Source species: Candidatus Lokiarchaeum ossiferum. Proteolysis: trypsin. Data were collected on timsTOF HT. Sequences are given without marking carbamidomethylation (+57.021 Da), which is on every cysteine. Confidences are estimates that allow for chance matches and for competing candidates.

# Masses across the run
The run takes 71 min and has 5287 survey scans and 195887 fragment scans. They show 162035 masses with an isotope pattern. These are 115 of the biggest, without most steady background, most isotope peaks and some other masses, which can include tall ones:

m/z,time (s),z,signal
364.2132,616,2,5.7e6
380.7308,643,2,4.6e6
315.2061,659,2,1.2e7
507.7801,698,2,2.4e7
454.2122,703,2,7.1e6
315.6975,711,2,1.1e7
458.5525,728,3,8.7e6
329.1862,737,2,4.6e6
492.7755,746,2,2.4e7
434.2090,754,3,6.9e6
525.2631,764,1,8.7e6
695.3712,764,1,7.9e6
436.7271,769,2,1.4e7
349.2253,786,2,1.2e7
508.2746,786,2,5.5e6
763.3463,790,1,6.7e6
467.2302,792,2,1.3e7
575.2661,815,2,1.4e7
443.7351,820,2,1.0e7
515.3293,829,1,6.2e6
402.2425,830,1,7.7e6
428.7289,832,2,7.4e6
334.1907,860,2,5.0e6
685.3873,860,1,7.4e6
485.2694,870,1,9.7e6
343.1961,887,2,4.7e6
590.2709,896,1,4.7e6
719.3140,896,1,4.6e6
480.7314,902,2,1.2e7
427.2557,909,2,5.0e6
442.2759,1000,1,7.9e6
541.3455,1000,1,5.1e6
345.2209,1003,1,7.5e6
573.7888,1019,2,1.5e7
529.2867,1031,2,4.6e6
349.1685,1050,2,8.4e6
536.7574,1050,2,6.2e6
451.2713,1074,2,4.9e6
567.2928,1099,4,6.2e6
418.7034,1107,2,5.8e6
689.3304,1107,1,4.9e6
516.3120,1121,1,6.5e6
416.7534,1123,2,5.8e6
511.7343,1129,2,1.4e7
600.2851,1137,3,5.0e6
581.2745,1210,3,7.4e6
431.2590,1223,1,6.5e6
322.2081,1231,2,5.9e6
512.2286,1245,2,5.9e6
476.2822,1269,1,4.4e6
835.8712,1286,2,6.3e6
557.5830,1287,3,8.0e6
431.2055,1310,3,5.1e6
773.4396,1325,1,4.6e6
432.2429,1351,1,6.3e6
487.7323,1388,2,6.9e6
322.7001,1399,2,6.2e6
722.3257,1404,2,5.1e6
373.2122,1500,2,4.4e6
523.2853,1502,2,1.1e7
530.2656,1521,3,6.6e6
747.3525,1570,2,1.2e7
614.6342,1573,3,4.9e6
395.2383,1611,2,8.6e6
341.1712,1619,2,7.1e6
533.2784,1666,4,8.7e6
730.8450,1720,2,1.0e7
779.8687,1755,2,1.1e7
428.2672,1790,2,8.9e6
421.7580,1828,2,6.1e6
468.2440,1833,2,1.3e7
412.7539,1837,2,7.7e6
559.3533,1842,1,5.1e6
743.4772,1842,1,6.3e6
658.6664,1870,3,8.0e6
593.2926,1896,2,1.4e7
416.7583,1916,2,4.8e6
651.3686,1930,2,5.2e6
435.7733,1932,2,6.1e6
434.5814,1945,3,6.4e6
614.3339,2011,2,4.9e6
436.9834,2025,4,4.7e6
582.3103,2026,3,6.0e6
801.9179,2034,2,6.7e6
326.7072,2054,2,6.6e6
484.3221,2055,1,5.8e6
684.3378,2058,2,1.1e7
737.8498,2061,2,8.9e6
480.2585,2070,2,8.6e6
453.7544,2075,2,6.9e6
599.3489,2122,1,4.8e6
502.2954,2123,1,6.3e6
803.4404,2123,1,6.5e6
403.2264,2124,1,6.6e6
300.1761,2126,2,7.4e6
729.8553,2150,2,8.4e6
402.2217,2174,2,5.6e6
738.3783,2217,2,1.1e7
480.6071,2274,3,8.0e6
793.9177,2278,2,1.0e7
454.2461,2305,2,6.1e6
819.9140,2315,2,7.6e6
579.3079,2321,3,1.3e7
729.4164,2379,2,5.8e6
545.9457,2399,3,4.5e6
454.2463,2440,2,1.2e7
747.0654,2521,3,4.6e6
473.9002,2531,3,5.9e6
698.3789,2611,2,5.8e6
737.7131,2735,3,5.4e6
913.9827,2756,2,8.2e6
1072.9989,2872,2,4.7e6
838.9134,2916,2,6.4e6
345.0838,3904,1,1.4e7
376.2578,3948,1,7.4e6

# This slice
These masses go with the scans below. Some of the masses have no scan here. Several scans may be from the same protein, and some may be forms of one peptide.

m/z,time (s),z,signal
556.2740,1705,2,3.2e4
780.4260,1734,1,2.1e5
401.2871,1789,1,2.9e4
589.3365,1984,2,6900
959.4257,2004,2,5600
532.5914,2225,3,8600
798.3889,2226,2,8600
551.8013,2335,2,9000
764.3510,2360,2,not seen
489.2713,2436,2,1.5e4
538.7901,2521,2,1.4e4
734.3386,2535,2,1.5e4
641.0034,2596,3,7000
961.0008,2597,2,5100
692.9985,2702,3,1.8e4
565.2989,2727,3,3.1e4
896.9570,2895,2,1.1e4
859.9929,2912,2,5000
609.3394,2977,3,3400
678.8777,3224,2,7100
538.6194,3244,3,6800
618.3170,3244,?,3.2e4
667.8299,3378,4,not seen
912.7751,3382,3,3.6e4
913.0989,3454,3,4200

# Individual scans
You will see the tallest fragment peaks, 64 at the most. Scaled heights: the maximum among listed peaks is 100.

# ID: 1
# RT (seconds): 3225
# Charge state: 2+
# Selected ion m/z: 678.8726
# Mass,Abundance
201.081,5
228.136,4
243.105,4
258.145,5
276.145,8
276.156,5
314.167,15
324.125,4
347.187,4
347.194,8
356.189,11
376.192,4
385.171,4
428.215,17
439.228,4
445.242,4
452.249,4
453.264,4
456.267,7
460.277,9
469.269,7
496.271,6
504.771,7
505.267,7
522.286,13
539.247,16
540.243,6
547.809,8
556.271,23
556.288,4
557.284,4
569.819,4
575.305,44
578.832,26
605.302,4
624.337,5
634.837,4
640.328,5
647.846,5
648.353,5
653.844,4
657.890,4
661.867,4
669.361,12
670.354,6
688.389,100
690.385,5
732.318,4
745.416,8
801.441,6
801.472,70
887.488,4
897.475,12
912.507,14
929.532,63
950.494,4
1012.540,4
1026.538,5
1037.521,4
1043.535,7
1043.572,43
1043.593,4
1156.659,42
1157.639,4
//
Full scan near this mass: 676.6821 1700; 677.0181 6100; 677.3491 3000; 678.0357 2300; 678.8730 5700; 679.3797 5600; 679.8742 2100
ID: AELNQLLDLAEK
ID confidence: 99%
Protein: Exosome complex component Rrp41 (NEF87_001456, A0ABY6HP20)
Fragment annotation: 228.136 (int(LN)) | 258.145 (y2-H2O) | 276.156 (y2) | 347.194 (y3) | 428.215 (b4) | 456.267 (y8-H2O^2) | 460.277 (y4) | 522.286 (y9^2) | 539.247 (b5-NH3) | 556.271 (b5) | 575.305 (y5) | 578.832 (y10^2) | 634.837 (y11-NH3^2) | 669.361 (b6) | 670.354 (prec-NH3^2) | 688.389 (y6) | 801.472 (y7) | 897.475 (b8) | 912.507 (y8-NH3) | 929.532 (y8) | 1026.538 (y9-NH3) | 1043.572 (y9) | 1156.659 (y10)

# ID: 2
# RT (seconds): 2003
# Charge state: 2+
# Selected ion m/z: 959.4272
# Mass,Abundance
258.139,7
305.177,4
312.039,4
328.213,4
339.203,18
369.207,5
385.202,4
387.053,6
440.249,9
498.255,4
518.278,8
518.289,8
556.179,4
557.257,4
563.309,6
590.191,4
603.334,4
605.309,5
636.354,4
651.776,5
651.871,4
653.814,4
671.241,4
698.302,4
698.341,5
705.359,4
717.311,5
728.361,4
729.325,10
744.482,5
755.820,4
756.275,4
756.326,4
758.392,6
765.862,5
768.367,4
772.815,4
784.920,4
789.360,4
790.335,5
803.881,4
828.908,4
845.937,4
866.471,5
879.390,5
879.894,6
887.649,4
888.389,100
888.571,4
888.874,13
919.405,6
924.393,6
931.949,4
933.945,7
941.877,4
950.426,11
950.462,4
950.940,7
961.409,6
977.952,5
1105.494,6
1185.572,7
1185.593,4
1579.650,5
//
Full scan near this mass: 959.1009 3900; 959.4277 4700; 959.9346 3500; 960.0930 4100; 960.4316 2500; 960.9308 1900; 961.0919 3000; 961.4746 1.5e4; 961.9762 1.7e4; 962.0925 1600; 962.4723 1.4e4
ID: AAPVTEEDDDEDIEIEK
ID confidence: 90%
Protein: Uncharacterized protein (NEF87_003782, A0ABY6HYV5)
Fragment annotation: 339.203 (b4) | 440.249 (b5) | 518.278 (y4) | 698.341 (b7) | 790.335 (y13^2) | 879.390 (y15-H2O^2) | 879.894 (y15-H2O^2 13C) | 888.389 (y15^2) | 950.426 (prec-H2O^2) | 1105.494 (y9) | 1579.650 (y13)

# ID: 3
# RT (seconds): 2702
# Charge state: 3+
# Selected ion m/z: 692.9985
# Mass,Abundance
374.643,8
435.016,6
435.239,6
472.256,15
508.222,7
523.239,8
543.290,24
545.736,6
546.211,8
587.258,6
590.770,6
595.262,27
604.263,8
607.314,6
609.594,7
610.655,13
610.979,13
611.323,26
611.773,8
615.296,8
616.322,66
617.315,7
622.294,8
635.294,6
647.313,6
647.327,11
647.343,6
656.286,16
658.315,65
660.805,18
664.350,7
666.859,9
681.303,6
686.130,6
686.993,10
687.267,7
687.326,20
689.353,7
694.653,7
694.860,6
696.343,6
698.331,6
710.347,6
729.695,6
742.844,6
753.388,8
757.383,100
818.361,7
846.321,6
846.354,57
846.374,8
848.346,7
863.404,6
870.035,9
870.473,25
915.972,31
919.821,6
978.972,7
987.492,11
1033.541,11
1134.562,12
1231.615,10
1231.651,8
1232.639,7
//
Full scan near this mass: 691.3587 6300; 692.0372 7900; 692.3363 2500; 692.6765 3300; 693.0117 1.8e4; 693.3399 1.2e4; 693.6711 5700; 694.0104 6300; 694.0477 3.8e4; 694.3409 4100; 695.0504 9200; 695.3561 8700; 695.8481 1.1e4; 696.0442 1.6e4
ID: GHTSGFCVPTYIVDAPGGGGK
ID confidence: 90%
Protein: L-lysine 2,3-aminomutase (NEF87_002590, A0ABY6HS13)
Fragment annotation: 472.256 (y6) | 543.290 (y7) | 587.258 (b6) | 595.262 (b11-H2O^2) | 604.263 (b11^2) | 607.314 (y13-H2O^2) | 616.322 (y13^2) | 658.315 (y8) | 660.805 (b12^2) | 686.993 (prec-H2O^3) | 687.326 (prec-NH3^3) | 689.353 (int(PTYIVD)) | 710.347 (b13^2) | 757.383 (y9) | 818.361 (a8) | 846.354 (b8) | 870.473 (y10) | 1033.541 (y11) | 1134.562 (y12) | 1231.615 (y13)

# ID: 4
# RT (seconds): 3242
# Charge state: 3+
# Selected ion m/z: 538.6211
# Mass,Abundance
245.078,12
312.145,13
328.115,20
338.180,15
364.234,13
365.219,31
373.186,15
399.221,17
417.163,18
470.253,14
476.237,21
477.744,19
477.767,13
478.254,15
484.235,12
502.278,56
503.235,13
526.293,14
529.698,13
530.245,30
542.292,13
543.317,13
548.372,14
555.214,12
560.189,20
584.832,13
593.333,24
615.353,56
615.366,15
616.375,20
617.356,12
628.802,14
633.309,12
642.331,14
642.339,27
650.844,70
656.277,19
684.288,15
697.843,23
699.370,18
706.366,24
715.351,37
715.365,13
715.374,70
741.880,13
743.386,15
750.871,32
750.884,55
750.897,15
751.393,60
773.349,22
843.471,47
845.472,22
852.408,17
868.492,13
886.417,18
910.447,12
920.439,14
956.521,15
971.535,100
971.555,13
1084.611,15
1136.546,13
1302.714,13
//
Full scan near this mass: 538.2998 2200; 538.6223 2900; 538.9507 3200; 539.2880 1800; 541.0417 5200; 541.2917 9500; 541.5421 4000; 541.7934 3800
ID: IAEDTLQDIIHFAK
ID confidence: 99%
Protein: Xaa-Pro dipeptidase (NEF87_004723, A0ABY6HYH3)
Fragment annotation: 245.078 (int(ED)) | 364.234 (int(IIH)) | 365.219 (y3) | 417.163 (int(AEDT)) | 502.278 (y4) | 530.245 (b5) | 584.832 (y10-NH3^2) | 593.333 (y10^2) | 615.366 (y5) | 642.339 (y11-NH3^2) | 650.844 (y11^2) | 706.366 (y12-H2O^2) | 715.374 (y12^2) | 741.880 (y13-H2O^2) | 750.884 (y13^2) | 843.471 (y7) | 886.417 (b8) | 971.535 (y8) | 1084.611 (y9)

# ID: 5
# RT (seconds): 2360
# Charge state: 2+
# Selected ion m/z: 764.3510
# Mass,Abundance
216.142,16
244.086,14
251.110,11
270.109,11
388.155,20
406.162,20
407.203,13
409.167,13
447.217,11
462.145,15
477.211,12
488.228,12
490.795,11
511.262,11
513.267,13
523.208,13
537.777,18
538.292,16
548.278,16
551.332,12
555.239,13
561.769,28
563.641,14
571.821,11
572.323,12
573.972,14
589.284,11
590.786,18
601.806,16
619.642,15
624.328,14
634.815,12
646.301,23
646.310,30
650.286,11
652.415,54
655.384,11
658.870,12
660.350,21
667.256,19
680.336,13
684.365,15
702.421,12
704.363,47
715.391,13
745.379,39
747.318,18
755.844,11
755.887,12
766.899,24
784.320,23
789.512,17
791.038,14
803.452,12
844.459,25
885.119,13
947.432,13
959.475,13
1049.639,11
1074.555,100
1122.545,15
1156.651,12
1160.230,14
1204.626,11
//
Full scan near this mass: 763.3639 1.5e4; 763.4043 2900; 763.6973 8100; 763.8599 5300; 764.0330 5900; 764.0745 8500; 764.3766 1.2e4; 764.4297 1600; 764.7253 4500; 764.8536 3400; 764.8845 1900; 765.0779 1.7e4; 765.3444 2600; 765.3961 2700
ID: EFEYDVVGEAANGK
ID confidence: 90%
Protein: Protein-glutamate methylesterase/protein-glutamine glutaminase (NEF87_000977, A0ABY6HQL8)
Fragment annotation: 388.155 (b3-H2O) | 406.162 (b3) | 561.769 (y11^2) | 589.284 (y6) | 646.310 (y7) | 745.379 (y8) | 755.844 (prec-NH3^2) | 844.459 (y9) | 959.475 (y10) | 1122.545 (y11)

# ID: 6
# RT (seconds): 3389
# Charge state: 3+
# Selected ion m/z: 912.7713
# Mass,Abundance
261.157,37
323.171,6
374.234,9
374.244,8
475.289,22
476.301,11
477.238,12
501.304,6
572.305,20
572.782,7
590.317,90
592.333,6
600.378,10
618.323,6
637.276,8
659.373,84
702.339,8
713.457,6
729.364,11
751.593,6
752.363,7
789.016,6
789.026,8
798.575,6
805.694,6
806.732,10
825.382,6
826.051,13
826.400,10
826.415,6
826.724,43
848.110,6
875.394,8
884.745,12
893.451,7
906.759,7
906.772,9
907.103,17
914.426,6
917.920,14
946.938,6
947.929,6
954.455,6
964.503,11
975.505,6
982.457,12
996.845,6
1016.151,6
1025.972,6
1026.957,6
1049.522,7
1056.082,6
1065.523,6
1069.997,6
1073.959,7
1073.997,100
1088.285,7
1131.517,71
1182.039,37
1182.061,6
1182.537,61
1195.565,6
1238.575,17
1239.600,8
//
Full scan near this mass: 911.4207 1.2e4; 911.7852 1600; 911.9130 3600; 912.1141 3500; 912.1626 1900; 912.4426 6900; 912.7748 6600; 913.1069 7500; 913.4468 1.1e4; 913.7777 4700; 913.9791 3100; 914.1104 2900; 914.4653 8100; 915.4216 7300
ID: LFLTDPSGAFWGYHACAIGNGSPAAR
ID confidence: 90%
Protein: Proteasome subunit alpha (NEF87_002554, A0ABY6HRY4)
Fragment annotation: 261.157 (b2) | 374.244 (b3) | 475.289 (b4) | 572.305 (b5-H2O) | 572.782 (y12^2) | 590.317 (b5) | 729.364 (y8) | 826.051 (y24^3) | 906.772 (prec-H2O^3) | 907.103 (prec-NH3^3) | 917.920 (y17^2) | 947.929 (b17^2) | 1049.522 (b10) | 1073.997 (y21^2) | 1131.517 (y22^2) | 1182.039 (y23^2) | 1182.537 (y23^2 13C) | 1238.575 (y24^2)

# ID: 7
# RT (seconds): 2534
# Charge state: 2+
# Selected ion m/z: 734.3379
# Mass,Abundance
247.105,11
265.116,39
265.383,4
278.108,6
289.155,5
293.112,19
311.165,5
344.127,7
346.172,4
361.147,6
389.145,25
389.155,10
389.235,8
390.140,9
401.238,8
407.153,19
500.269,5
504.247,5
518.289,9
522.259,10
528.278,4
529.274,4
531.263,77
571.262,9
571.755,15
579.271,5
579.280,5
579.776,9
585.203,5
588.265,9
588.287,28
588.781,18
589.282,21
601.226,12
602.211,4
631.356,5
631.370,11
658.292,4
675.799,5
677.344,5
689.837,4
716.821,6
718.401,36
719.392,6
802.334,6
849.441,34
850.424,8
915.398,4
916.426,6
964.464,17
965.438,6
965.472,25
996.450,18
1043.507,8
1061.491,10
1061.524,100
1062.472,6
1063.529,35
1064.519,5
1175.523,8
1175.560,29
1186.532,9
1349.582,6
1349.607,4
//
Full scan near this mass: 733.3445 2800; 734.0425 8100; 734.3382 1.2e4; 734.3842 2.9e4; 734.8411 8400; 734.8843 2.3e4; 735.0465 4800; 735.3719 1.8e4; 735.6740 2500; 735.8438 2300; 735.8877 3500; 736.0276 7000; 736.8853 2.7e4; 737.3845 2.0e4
ID: EYNPDMSLEELK
ID confidence: 99%
Protein: Proteasome subunit alpha (NEF87_002554, A0ABY6HRY4)
Fragment annotation: 265.116 (a2) | 293.112 (b2) | 344.127 (int(PDM)) | 389.145 (b3-H2O) | 389.235 (y3) | 407.153 (b3) | 500.269 (y4-H2O) | 518.289 (y4) | 522.259 (y9-H2O^2) | 531.263 (y9^2) | 579.280 (y10-H2O^2) | 579.776 (y10-NH3^2) | 588.287 (y10^2) | 601.226 (b5-H2O) | 602.211 (b5-NH3) | 631.370 (y5) | 718.401 (y6) | 849.441 (y7) | 964.464 (y8) | 1043.507 (y9-H2O) | 1061.524 (y9) | 1175.560 (y10)

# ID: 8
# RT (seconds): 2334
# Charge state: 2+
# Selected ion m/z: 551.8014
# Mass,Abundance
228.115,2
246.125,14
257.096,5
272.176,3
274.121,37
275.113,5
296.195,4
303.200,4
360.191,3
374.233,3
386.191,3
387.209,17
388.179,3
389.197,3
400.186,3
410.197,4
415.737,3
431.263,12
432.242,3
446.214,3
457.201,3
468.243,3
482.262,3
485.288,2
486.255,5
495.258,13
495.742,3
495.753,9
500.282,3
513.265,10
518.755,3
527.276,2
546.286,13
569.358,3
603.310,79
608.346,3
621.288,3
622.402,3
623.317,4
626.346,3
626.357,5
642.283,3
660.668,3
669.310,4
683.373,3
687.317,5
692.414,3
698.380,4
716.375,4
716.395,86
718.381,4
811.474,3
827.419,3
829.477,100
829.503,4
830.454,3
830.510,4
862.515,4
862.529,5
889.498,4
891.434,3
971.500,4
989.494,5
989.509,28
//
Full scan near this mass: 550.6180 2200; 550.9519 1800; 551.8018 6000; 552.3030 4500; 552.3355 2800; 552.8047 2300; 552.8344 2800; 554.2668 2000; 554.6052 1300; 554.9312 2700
ID: ICLLGDGAVGK
ID confidence: 99%
Protein: GTP-binding protein (NEF87_005027, A0ABY6I2G3)
Fragment annotation: 246.125 (a2) | 274.121 (b2) | 303.200 (y3) | 374.233 (y4) | 387.209 (b3) | 431.263 (y5) | 486.255 (y10-H2O^2) | 495.258 (y10^2) | 500.282 (b4) | 546.286 (y6) | 603.310 (y7) | 698.380 (y8-H2O) | 716.395 (y8) | 811.474 (y9-H2O) | 829.477 (y9) | 971.500 (y10-H2O) | 989.509 (y10)

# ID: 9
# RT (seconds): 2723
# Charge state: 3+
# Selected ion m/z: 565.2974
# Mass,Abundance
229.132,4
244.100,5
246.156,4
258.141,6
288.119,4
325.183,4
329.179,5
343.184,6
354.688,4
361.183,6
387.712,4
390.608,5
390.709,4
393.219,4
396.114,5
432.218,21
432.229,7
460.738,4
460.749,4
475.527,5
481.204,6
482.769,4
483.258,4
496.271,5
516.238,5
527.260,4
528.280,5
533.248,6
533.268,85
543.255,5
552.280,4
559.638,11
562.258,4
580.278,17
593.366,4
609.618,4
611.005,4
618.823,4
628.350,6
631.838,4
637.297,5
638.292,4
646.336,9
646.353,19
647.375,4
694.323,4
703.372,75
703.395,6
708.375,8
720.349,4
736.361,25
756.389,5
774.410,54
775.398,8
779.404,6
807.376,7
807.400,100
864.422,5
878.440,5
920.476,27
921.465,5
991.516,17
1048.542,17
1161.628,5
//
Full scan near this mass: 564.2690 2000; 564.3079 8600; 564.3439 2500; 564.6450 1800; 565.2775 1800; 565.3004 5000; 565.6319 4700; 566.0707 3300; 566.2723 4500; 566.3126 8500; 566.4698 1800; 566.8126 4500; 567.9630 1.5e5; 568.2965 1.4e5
ID: IDDHVGVAIAGLTADAR
ID confidence: 99%
Protein: Proteasome subunit alpha (NEF87_002554, A0ABY6HRY4)
Fragment annotation: 229.132 (y2-NH3) | 246.156 (y2) | 288.119 (int(TAD)) | 343.184 (y7-H2O^2) | 361.183 (y3) | 387.712 (y8^2) | 432.218 (y4) | 460.749 (b9^2) | 481.204 (b4) | 496.271 (b10^2) | 516.238 (y5-NH3) | 533.268 (y5) | 552.280 (a5) | 562.258 (b5-H2O) | 580.278 (b5) | 628.350 (y6-H2O) | 631.838 (b13^2) | 637.297 (b6) | 646.353 (y6) | 703.372 (y7) | 736.361 (b7) | 756.389 (y8-H2O) | 774.410 (y8) | 779.404 (a8) | 807.400 (b8) | 920.476 (b9) | 991.516 (b10) | 1048.542 (b11) | 1161.628 (b12)

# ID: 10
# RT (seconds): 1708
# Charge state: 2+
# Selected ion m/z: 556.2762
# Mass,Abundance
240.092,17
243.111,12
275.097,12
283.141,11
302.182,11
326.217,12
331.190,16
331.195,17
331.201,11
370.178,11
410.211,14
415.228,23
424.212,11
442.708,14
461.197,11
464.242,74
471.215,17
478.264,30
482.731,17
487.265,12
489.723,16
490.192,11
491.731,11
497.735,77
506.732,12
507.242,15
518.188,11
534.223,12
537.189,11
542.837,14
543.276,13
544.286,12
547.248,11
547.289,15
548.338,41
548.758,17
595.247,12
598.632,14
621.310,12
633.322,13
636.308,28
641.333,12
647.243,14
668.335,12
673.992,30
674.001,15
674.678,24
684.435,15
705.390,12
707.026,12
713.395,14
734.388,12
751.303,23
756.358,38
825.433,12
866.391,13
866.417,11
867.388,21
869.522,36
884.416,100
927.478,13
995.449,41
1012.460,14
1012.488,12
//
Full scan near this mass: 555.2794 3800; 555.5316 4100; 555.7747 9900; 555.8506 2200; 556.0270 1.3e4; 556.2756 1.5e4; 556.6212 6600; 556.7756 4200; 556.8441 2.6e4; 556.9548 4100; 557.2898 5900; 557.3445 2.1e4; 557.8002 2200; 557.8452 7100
ID: VQQDYFSPK
ID confidence: 99%
Protein: MoaD/ThiS family protein (NEF87_003521, A0ABY6HXE1)
Fragment annotation: 331.195 (y3) | 442.708 (y7^2) | 471.215 (b4) | 478.264 (y4) | 497.735 (y8-H2O^2) | 506.732 (y8^2) | 641.333 (y5) | 756.358 (y6) | 866.391 (y7-H2O) | 867.388 (y7-NH3) | 884.416 (y7) | 995.449 (y8-NH3) | 1012.460 (y8)

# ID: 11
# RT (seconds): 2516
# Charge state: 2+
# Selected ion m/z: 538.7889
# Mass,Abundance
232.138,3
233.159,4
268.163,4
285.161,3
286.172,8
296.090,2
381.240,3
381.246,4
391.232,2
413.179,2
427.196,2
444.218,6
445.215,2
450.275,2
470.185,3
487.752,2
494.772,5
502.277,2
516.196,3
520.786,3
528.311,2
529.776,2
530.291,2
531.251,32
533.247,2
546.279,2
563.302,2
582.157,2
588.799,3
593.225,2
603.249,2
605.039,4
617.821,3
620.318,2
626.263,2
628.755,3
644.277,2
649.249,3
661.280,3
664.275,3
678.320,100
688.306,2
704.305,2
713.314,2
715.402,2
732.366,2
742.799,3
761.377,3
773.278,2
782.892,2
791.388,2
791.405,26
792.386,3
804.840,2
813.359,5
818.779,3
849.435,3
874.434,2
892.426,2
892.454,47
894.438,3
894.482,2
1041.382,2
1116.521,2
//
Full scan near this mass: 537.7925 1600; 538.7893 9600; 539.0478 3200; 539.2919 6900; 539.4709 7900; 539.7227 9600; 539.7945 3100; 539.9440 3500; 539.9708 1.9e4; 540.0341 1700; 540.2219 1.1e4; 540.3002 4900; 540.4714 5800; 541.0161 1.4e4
ID: AITIFSPDGR
ID confidence: 99%
Protein: Proteasome subunit alpha (NEF87_002554, A0ABY6HRY4)
Fragment annotation: 232.138 (y2) | 268.163 (b3-H2O) | 286.172 (b3) | 381.246 (b4-H2O) | 427.196 (y4-NH3) | 444.218 (y4) | 528.311 (b5-H2O) | 529.776 (prec-H2O^2) | 531.251 (y5) | 678.320 (y6) | 791.405 (y7) | 874.434 (y8-H2O) | 892.454 (y8)

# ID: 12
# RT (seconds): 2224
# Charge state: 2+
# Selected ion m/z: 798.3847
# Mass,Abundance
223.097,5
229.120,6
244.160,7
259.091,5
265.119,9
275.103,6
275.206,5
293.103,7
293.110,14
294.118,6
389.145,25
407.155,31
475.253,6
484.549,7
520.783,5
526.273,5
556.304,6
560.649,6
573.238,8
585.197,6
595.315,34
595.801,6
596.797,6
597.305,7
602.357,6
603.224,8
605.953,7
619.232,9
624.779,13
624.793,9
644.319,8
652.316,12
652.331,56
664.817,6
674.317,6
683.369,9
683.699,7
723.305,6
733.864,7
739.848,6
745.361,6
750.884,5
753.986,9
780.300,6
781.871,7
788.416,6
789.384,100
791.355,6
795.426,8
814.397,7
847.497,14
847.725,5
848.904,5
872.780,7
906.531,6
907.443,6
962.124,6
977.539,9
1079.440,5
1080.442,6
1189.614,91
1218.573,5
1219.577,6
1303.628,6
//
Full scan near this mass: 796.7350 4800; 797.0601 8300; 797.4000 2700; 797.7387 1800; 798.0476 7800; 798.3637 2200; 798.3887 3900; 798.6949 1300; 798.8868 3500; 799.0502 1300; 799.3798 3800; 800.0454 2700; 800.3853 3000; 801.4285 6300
Against scan 7, the neutral mass is about 128.09 Da heavier. Shared peaks include that scan's b2 and b3. Moved by the same mass, divided by the ion's charge: scan 7's y7 to 977.539 (y8 here), y9 to 1189.614 (y10 here), y9^2 to 595.315 (y10^2 here), y10^2 to 652.331 (y11^2 here).
ID: EYNPDMSLEELKK
ID confidence: 99%
Protein: Proteasome subunit alpha (NEF87_002554, A0ABY6HRY4)
Fragment annotation: 259.091 (int(EE)) | 265.119 (a2) | 275.103 (b2-H2O) | 275.206 (y2) | 293.110 (b2) | 389.145 (b3-H2O) | 407.155 (b3) | 595.315 (y10^2) | 619.232 (b5) | 652.331 (y11^2) | 733.864 (y12^2) | 789.384 (prec-H2O^2) | 977.539 (y8) | 1079.440 (b9) | 1080.442 (b9 13C) | 1189.614 (y10)

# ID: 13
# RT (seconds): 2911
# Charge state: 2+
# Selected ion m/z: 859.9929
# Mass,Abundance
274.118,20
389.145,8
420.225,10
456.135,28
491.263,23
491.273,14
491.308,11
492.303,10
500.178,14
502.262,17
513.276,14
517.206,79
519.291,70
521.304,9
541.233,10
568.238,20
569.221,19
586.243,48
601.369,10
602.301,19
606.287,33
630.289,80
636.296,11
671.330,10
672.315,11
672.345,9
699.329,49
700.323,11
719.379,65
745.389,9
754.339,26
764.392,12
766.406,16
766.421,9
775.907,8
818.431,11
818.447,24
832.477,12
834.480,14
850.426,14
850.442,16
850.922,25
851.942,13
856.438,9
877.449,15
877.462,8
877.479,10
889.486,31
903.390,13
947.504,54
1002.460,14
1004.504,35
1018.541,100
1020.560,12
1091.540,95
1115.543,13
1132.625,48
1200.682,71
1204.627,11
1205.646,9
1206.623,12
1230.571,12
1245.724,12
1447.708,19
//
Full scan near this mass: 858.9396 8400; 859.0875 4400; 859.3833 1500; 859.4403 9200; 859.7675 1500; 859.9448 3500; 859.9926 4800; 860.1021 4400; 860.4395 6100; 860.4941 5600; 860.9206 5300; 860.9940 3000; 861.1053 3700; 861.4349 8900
ID: KYNIPLILTSAATGEK
ID confidence: 60%
Protein: GTP-binding protein (NEF87_005027, A0ABY6I2G3), if the peptide is right
Fragment annotation: 502.262 (b4-NH3) | 519.291 (b4) | 764.392 (y8) | 877.462 (y9) | 1200.682 (y12)

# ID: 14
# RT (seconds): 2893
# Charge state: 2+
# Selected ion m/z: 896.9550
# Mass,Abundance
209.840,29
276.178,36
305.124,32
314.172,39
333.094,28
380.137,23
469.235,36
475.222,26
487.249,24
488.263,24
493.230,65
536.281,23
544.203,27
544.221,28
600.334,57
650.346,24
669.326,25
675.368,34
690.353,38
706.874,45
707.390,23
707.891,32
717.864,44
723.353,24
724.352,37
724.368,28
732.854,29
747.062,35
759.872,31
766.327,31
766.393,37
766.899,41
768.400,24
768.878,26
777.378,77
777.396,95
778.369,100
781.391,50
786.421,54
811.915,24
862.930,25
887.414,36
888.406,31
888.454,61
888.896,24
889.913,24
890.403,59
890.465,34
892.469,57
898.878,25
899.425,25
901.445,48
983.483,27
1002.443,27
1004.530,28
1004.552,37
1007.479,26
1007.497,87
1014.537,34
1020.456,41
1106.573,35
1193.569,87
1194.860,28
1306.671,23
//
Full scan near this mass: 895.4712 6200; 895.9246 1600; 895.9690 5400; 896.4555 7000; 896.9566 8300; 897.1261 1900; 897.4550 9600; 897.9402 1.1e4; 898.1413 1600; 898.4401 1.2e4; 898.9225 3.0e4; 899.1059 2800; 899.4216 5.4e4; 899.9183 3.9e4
ID: TASVQIWDLGGQQAYR
ID confidence: 90%
Protein: GTP-binding protein (NEF87_005027, A0ABY6I2G3)
Fragment annotation: 469.235 (b5-H2O) | 487.249 (b5) | 600.334 (b6) | 717.864 (y12^2) | 768.400 (b7-H2O) | 786.421 (b7) | 888.454 (prec-NH3^2) | 892.469 (y8) | 901.445 (b8) | 1007.497 (y9) | 1014.537 (b9) | 1193.569 (y10) | 1306.671 (y11)

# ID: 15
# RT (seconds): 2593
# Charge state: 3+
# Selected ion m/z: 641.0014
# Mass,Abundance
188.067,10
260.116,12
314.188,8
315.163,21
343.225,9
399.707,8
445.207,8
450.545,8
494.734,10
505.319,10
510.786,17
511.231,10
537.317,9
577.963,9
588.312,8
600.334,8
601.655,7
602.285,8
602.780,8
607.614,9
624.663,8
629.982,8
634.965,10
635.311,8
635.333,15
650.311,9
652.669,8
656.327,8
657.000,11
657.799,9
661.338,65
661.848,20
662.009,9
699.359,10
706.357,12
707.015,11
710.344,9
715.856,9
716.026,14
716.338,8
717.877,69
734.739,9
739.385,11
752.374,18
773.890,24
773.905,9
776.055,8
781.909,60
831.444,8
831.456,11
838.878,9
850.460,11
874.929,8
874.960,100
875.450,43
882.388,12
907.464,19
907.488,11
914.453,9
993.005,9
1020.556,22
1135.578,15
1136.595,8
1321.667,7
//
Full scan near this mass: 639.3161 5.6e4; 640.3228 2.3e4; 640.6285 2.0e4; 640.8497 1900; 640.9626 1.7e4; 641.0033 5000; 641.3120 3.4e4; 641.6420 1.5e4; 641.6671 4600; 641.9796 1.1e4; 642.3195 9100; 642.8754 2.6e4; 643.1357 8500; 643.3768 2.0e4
Against scan 14, the neutral mass is about 128.09 Da heavier. Shared peaks include scan 14's b6. Shifted by that mass, divided by the ion's charge: scan 14's y8 to 1020.556 (y9 here), y9 to 1135.578 (y10 here), y10 to 1321.667 (y11 here), y12^2 to 781.909 (y13^2 here).
ID: TASVQIWDLGGQQAYRK
ID confidence: 99%
Protein: GTP-binding protein (NEF87_005027, A0ABY6I2G3)
Fragment annotation: 510.786 (y9^2) | 537.317 (y4) | 600.334 (b6) | 635.333 (prec-NH3^3) | 661.338 (y11^2) | 717.877 (y12^2) | 781.909 (y13^2) | 831.444 (y14^2) | 850.460 (y7) | 874.960 (y15^2) | 907.464 (y8) | 1020.556 (y9) | 1135.578 (y10) | 1321.667 (y11)

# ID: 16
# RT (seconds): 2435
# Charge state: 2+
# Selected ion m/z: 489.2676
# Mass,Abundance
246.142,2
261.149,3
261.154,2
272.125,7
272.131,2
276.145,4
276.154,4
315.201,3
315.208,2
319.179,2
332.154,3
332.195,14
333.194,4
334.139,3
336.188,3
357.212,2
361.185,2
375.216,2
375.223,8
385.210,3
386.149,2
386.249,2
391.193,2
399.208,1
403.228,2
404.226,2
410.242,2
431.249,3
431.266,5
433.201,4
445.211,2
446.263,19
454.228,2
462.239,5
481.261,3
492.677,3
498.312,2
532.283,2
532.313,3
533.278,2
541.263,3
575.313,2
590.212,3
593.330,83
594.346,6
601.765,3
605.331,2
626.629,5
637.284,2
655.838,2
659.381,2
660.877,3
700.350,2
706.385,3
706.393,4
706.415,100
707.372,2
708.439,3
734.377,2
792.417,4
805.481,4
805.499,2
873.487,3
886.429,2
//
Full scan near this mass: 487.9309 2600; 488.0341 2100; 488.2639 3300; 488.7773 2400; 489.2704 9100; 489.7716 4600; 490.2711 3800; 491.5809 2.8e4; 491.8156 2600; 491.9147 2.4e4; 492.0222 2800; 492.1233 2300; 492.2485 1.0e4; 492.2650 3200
ID: DGVIFAVEK
ID confidence: 99%
Protein: Proteasome subunit alpha (NEF87_002554, A0ABY6HRY4)
Fragment annotation: 272.125 (b3) | 276.154 (y2) | 332.195 (int(IFA)) | 357.212 (y3-H2O) | 375.223 (y3) | 385.210 (b4) | 431.266 (int(VIFA)) | 446.263 (y4) | 532.283 (b5) | 575.313 (y5-H2O) | 593.330 (y5) | 706.415 (y6) | 805.481 (y7)

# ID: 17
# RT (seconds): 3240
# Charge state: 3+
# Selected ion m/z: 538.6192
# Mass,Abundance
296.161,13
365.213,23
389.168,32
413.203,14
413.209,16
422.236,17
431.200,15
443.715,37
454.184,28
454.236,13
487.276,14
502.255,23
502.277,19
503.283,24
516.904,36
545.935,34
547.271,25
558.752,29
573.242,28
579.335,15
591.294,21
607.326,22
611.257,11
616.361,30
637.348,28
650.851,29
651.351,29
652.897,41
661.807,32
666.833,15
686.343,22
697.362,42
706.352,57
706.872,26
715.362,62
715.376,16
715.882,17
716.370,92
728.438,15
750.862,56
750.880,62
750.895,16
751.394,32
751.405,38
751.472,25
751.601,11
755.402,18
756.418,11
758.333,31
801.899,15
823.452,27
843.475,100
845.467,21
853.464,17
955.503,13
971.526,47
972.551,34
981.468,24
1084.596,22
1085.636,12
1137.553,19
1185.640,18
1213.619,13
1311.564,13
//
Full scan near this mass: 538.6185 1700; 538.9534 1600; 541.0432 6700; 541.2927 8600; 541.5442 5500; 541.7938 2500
Same precursor as scan 4 and at about the same time. Shared peaks include that scan's y3, y4, y7, y8, y9, y11^2, y12^2 and y13^2.
ID: IAEDTLQDIIHFAK
ID confidence: 99%
Protein: Xaa-Pro dipeptidase (NEF87_004723, A0ABY6HYH3)
Fragment annotation: 296.161 (b3-H2O) | 365.213 (y3) | 422.236 (y7^2) | 502.277 (y4) | 650.851 (y11^2) | 651.351 (y11^2 13C) | 706.352 (y12-H2O^2) | 715.376 (y12^2) | 715.882 (y12^2 13C) | 728.438 (y6) | 750.895 (y13^2) | 843.475 (y7) | 971.526 (y8) | 981.468 (b9-H2O) | 1084.596 (y9) | 1185.640 (y10)

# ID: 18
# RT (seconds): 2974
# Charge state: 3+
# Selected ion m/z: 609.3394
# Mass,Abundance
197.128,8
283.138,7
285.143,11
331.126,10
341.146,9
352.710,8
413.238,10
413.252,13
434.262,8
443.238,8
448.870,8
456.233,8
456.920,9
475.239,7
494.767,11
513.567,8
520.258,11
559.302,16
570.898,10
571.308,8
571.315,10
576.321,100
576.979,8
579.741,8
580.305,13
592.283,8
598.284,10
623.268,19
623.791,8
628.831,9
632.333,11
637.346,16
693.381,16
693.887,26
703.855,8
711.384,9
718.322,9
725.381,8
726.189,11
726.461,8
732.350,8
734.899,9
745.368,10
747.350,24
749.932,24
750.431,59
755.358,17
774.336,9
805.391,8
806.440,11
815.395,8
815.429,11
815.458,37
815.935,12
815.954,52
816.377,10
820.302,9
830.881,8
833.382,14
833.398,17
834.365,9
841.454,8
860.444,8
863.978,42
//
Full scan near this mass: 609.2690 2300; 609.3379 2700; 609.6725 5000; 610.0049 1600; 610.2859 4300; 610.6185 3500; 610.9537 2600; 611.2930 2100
ID: VPMILIGNKIDLEENK
ID confidence: 99%
Protein: GTP-binding protein (NEF87_005027, A0ABY6I2G3)
Fragment annotation: 197.128 (b2) | 413.252 (int(IGNK)) | 494.767 (y8^2) | 576.321 (y15^3) | 580.305 (y10^2) | 632.333 (y5) | 693.381 (y12^2) | 693.887 (y12^2 13C) | 747.350 (y6) | 749.932 (y13^2) | 806.440 (y14-H2O^2) | 815.458 (y14^2) | 815.954 (y14^2 13C) | 860.444 (y7) | 863.978 (y15^2)

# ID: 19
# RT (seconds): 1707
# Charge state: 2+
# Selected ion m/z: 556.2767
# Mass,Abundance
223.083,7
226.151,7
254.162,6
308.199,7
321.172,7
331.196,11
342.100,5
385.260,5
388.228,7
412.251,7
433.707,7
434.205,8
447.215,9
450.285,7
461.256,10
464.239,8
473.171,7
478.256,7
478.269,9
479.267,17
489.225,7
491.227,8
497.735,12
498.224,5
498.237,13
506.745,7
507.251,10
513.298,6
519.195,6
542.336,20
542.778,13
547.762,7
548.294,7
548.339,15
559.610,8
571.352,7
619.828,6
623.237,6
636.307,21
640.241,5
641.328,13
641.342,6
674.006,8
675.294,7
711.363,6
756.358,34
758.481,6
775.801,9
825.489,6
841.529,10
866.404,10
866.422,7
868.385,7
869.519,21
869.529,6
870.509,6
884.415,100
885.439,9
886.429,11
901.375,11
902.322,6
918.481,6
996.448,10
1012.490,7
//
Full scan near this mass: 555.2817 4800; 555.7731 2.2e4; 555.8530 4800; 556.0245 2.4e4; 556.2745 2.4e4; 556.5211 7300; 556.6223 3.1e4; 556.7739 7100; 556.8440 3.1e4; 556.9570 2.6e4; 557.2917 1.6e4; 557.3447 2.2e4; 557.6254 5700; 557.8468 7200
The same precursor as scan 10 and at about the same time. Recurring here: that scan's y3, y4, y5, y6 and y7.
ID: VQQDYFSPK
ID confidence: 99%
Protein: MoaD/ThiS family protein (NEF87_003521, A0ABY6HXE1)
Fragment annotation: 321.172 (y5^2) | 331.196 (y3) | 433.707 (y7-H2O^2) | 434.205 (y7-NH3^2) | 478.269 (y4) | 497.735 (y8-H2O^2) | 498.224 (y8-NH3^2) | 498.237 (y8-H2O^2 13C) | 506.745 (y8^2) | 547.762 (prec-NH3^2) | 641.328 (y5) | 756.358 (y6) | 866.404 (y7-H2O) | 868.385 (b7) | 884.415 (y7) | 1012.490 (y8)

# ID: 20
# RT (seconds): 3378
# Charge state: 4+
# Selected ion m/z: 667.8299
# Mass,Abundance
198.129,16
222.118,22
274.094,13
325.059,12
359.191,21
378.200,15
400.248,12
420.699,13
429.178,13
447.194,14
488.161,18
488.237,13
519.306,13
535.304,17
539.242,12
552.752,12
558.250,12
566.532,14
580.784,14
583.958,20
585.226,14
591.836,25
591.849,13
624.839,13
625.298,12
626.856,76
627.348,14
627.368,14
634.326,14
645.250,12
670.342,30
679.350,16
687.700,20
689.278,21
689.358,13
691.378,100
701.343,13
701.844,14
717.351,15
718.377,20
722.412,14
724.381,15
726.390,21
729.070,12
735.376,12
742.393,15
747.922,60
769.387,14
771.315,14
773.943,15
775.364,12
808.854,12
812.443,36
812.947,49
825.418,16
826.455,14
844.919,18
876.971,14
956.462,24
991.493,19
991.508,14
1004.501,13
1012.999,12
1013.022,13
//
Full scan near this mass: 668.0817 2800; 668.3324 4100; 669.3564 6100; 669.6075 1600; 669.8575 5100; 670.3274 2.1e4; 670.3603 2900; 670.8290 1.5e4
ID: EMSVPVIYTVFSNTHHYFDRPK picked at isotope +1
ID confidence: 60%
Protein: Peroxyureidoacrylate/ureidoacrylate amidohydrolase RutB (NEF87_000530, A0ABY6HL59), if the peptide is right
Fragment annotation: 429.178 (b4-H2O) | 447.194 (b4) | 625.298 (b6-H2O) | 701.343 (y11^2) | 701.844 (y11^2 13C) | 825.418 (y6) | 844.919 (b15-NH3^2) | 956.462 (y15^2) | 1004.501 (y16-NH3^2) | 1012.999 (y16^2)

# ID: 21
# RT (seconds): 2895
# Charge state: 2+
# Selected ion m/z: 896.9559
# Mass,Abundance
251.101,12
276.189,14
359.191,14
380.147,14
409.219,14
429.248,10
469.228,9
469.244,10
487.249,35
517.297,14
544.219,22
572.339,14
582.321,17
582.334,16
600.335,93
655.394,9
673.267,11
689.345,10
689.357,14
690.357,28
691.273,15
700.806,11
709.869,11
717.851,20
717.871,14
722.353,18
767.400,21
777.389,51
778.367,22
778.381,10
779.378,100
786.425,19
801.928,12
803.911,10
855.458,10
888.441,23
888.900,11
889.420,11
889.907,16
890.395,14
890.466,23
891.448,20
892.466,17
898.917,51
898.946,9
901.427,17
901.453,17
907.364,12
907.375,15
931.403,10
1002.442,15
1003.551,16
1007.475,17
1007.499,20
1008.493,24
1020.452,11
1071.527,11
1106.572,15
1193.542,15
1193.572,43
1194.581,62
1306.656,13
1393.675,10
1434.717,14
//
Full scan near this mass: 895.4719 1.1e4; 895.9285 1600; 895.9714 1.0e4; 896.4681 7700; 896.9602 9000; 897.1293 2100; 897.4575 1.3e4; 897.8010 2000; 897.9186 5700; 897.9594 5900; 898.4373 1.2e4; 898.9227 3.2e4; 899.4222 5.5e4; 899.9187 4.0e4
Same precursor as scan 14 and at about the same time. The peaks in common include that scan's b6, b7, b8, y8, y9, y10, y11 and y12^2.
ID: TASVQIWDLGGQQAYR
ID confidence: 99%
Protein: GTP-binding protein (NEF87_005027, A0ABY6I2G3)
Fragment annotation: 359.191 (b4) | 409.219 (y3) | 469.244 (b5-H2O) | 487.249 (b5) | 572.339 (a6) | 582.321 (b6-H2O) | 600.335 (b6) | 717.851 (y12^2) | 722.353 (y6) | 767.400 (y13^2) | 779.378 (y7) | 786.425 (b7) | 888.441 (prec-NH3^2) | 892.466 (y8) | 901.453 (b8) | 1007.499 (y9) | 1071.527 (b10) | 1193.572 (y10) | 1194.581 (y10 13C) | 1306.656 (y11) | 1434.717 (y12)

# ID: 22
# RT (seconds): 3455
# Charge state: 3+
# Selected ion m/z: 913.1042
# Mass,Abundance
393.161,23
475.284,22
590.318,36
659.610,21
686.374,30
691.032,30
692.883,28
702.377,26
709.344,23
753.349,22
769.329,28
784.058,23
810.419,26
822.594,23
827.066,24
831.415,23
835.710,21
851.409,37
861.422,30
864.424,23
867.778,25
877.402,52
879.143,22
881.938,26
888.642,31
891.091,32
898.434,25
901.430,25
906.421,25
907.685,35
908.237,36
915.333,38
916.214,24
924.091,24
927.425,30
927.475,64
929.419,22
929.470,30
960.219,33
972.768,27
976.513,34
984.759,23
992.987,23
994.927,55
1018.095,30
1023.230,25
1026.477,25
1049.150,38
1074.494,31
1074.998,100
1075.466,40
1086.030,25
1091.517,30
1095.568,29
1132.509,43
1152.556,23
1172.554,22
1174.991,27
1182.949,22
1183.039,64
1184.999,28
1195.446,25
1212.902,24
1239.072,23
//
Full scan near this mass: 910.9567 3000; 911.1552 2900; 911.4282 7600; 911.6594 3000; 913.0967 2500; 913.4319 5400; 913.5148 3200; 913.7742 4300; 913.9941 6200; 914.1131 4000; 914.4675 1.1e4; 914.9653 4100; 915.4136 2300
ID: not identified

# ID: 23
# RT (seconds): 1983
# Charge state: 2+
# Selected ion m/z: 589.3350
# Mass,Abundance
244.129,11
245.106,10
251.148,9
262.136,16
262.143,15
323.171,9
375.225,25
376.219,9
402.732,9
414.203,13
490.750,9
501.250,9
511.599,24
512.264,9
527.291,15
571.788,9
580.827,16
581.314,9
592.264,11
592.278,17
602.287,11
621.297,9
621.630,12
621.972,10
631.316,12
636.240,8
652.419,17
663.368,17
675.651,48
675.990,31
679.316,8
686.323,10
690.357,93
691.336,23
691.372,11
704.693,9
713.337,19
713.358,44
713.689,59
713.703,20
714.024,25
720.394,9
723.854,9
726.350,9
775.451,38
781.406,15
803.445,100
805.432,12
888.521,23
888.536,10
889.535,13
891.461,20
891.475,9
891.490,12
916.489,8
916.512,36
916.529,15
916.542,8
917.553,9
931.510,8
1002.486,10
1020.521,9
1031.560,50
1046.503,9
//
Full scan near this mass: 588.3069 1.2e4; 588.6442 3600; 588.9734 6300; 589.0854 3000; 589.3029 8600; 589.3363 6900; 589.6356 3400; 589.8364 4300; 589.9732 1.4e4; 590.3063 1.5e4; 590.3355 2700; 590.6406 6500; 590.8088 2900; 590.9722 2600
ID: RQEIYILDK
ID confidence: 99%
Protein: FUZ/MON1/HPS1 first Longin domain-containing protein (NEF87_004714, A0ABY6HY22)
Fragment annotation: 244.129 (y2-H2O) | 262.143 (y2) | 375.225 (y3) | 414.203 (b3) | 527.291 (b4) | 580.827 (prec-NH3^2) | 690.357 (b5) | 775.451 (a6) | 803.445 (b6) | 888.536 (a7) | 916.529 (b7) | 1031.560 (b8)

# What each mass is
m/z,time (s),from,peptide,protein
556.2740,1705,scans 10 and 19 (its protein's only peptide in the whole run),VQQDYFSPK,MoaD/ThiS family protein (A0ABY6HXE1) (rests on one peptide)
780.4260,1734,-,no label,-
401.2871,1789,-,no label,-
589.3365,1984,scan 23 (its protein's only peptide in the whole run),RQEIYILDK,FUZ/MON1/HPS1 first Longin domain-containing protein (A0ABY6HY22) (rests on one peptide)
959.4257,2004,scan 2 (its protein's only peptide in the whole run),AAPVTEEDDDEDIEIEK,Uncharacterized protein (A0ABY6HYV5) (rests on one peptide)
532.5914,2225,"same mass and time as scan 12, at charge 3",EYNPDMSLEELKK,Proteasome subunit alpha (A0ABY6HRY4)
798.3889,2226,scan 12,EYNPDMSLEELKK,Proteasome subunit alpha (A0ABY6HRY4)
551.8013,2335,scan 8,ICLLGDGAVGK,GTP-binding protein (A0ABY6I2G3)
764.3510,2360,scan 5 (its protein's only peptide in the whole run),EFEYDVVGEAANGK,Protein-glutamate methylesterase/protein-glutamine glutaminase (A0ABY6HQL8) (rests on one peptide)
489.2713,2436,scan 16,DGVIFAVEK,Proteasome subunit alpha (A0ABY6HRY4)
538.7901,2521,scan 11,AITIFSPDGR,Proteasome subunit alpha (A0ABY6HRY4)
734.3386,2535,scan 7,EYNPDMSLEELK,Proteasome subunit alpha (A0ABY6HRY4)
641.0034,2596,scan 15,TASVQIWDLGGQQAYRK,GTP-binding protein (A0ABY6I2G3)
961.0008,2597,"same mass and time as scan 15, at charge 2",TASVQIWDLGGQQAYRK,GTP-binding protein (A0ABY6I2G3)
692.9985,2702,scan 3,GHTSGFCVPTYIVDAPGGGGK,"L-lysine 2,3-aminomutase (A0ABY6HS13)"
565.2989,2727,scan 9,IDDHVGVAIAGLTADAR,Proteasome subunit alpha (A0ABY6HRY4)
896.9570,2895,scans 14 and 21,TASVQIWDLGGQQAYR,GTP-binding protein (A0ABY6I2G3)
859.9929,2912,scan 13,KYNIPLILTSAATGEK (uncertain),"GTP-binding protein (A0ABY6I2G3), if the peptide is right"
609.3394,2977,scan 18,VPMILIGNKIDLEENK,GTP-binding protein (A0ABY6I2G3)
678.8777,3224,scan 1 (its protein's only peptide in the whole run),AELNQLLDLAEK,Exosome complex component Rrp41 (A0ABY6HP20) (rests on one peptide)
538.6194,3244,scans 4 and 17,IAEDTLQDIIHFAK,Xaa-Pro dipeptidase (A0ABY6HYH3)
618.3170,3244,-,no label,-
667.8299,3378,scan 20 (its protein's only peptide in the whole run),EMSVPVIYTVFSNTHHYFDRPK picked at isotope +1 (uncertain),"Peroxyureidoacrylate/ureidoacrylate amidohydrolase RutB (A0ABY6HL59), if the peptide is right (rests on one peptide)"
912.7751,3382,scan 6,LFLTDPSGAFWGYHACAIGNGSPAAR,Proteasome subunit alpha (A0ABY6HRY4)
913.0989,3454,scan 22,no label,-

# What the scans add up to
- Scans 6, 7, 9, 11, 12 and 16: 6 peptides of Proteasome subunit alpha (NEF87_002554, A0ABY6HRY4). These scans cover residues 6-15, 39-47, 64-80, 143-168 and 174-186 of its 234 residues.
- Scans 8, 14, 15, 18 and 21: 4 peptides of GTP-binding protein (NEF87_005027, A0ABY6I2G3). These scans cover residues 8-18, 57-73 and 115-130 of its 174 residues. Scan 13 may belong here too.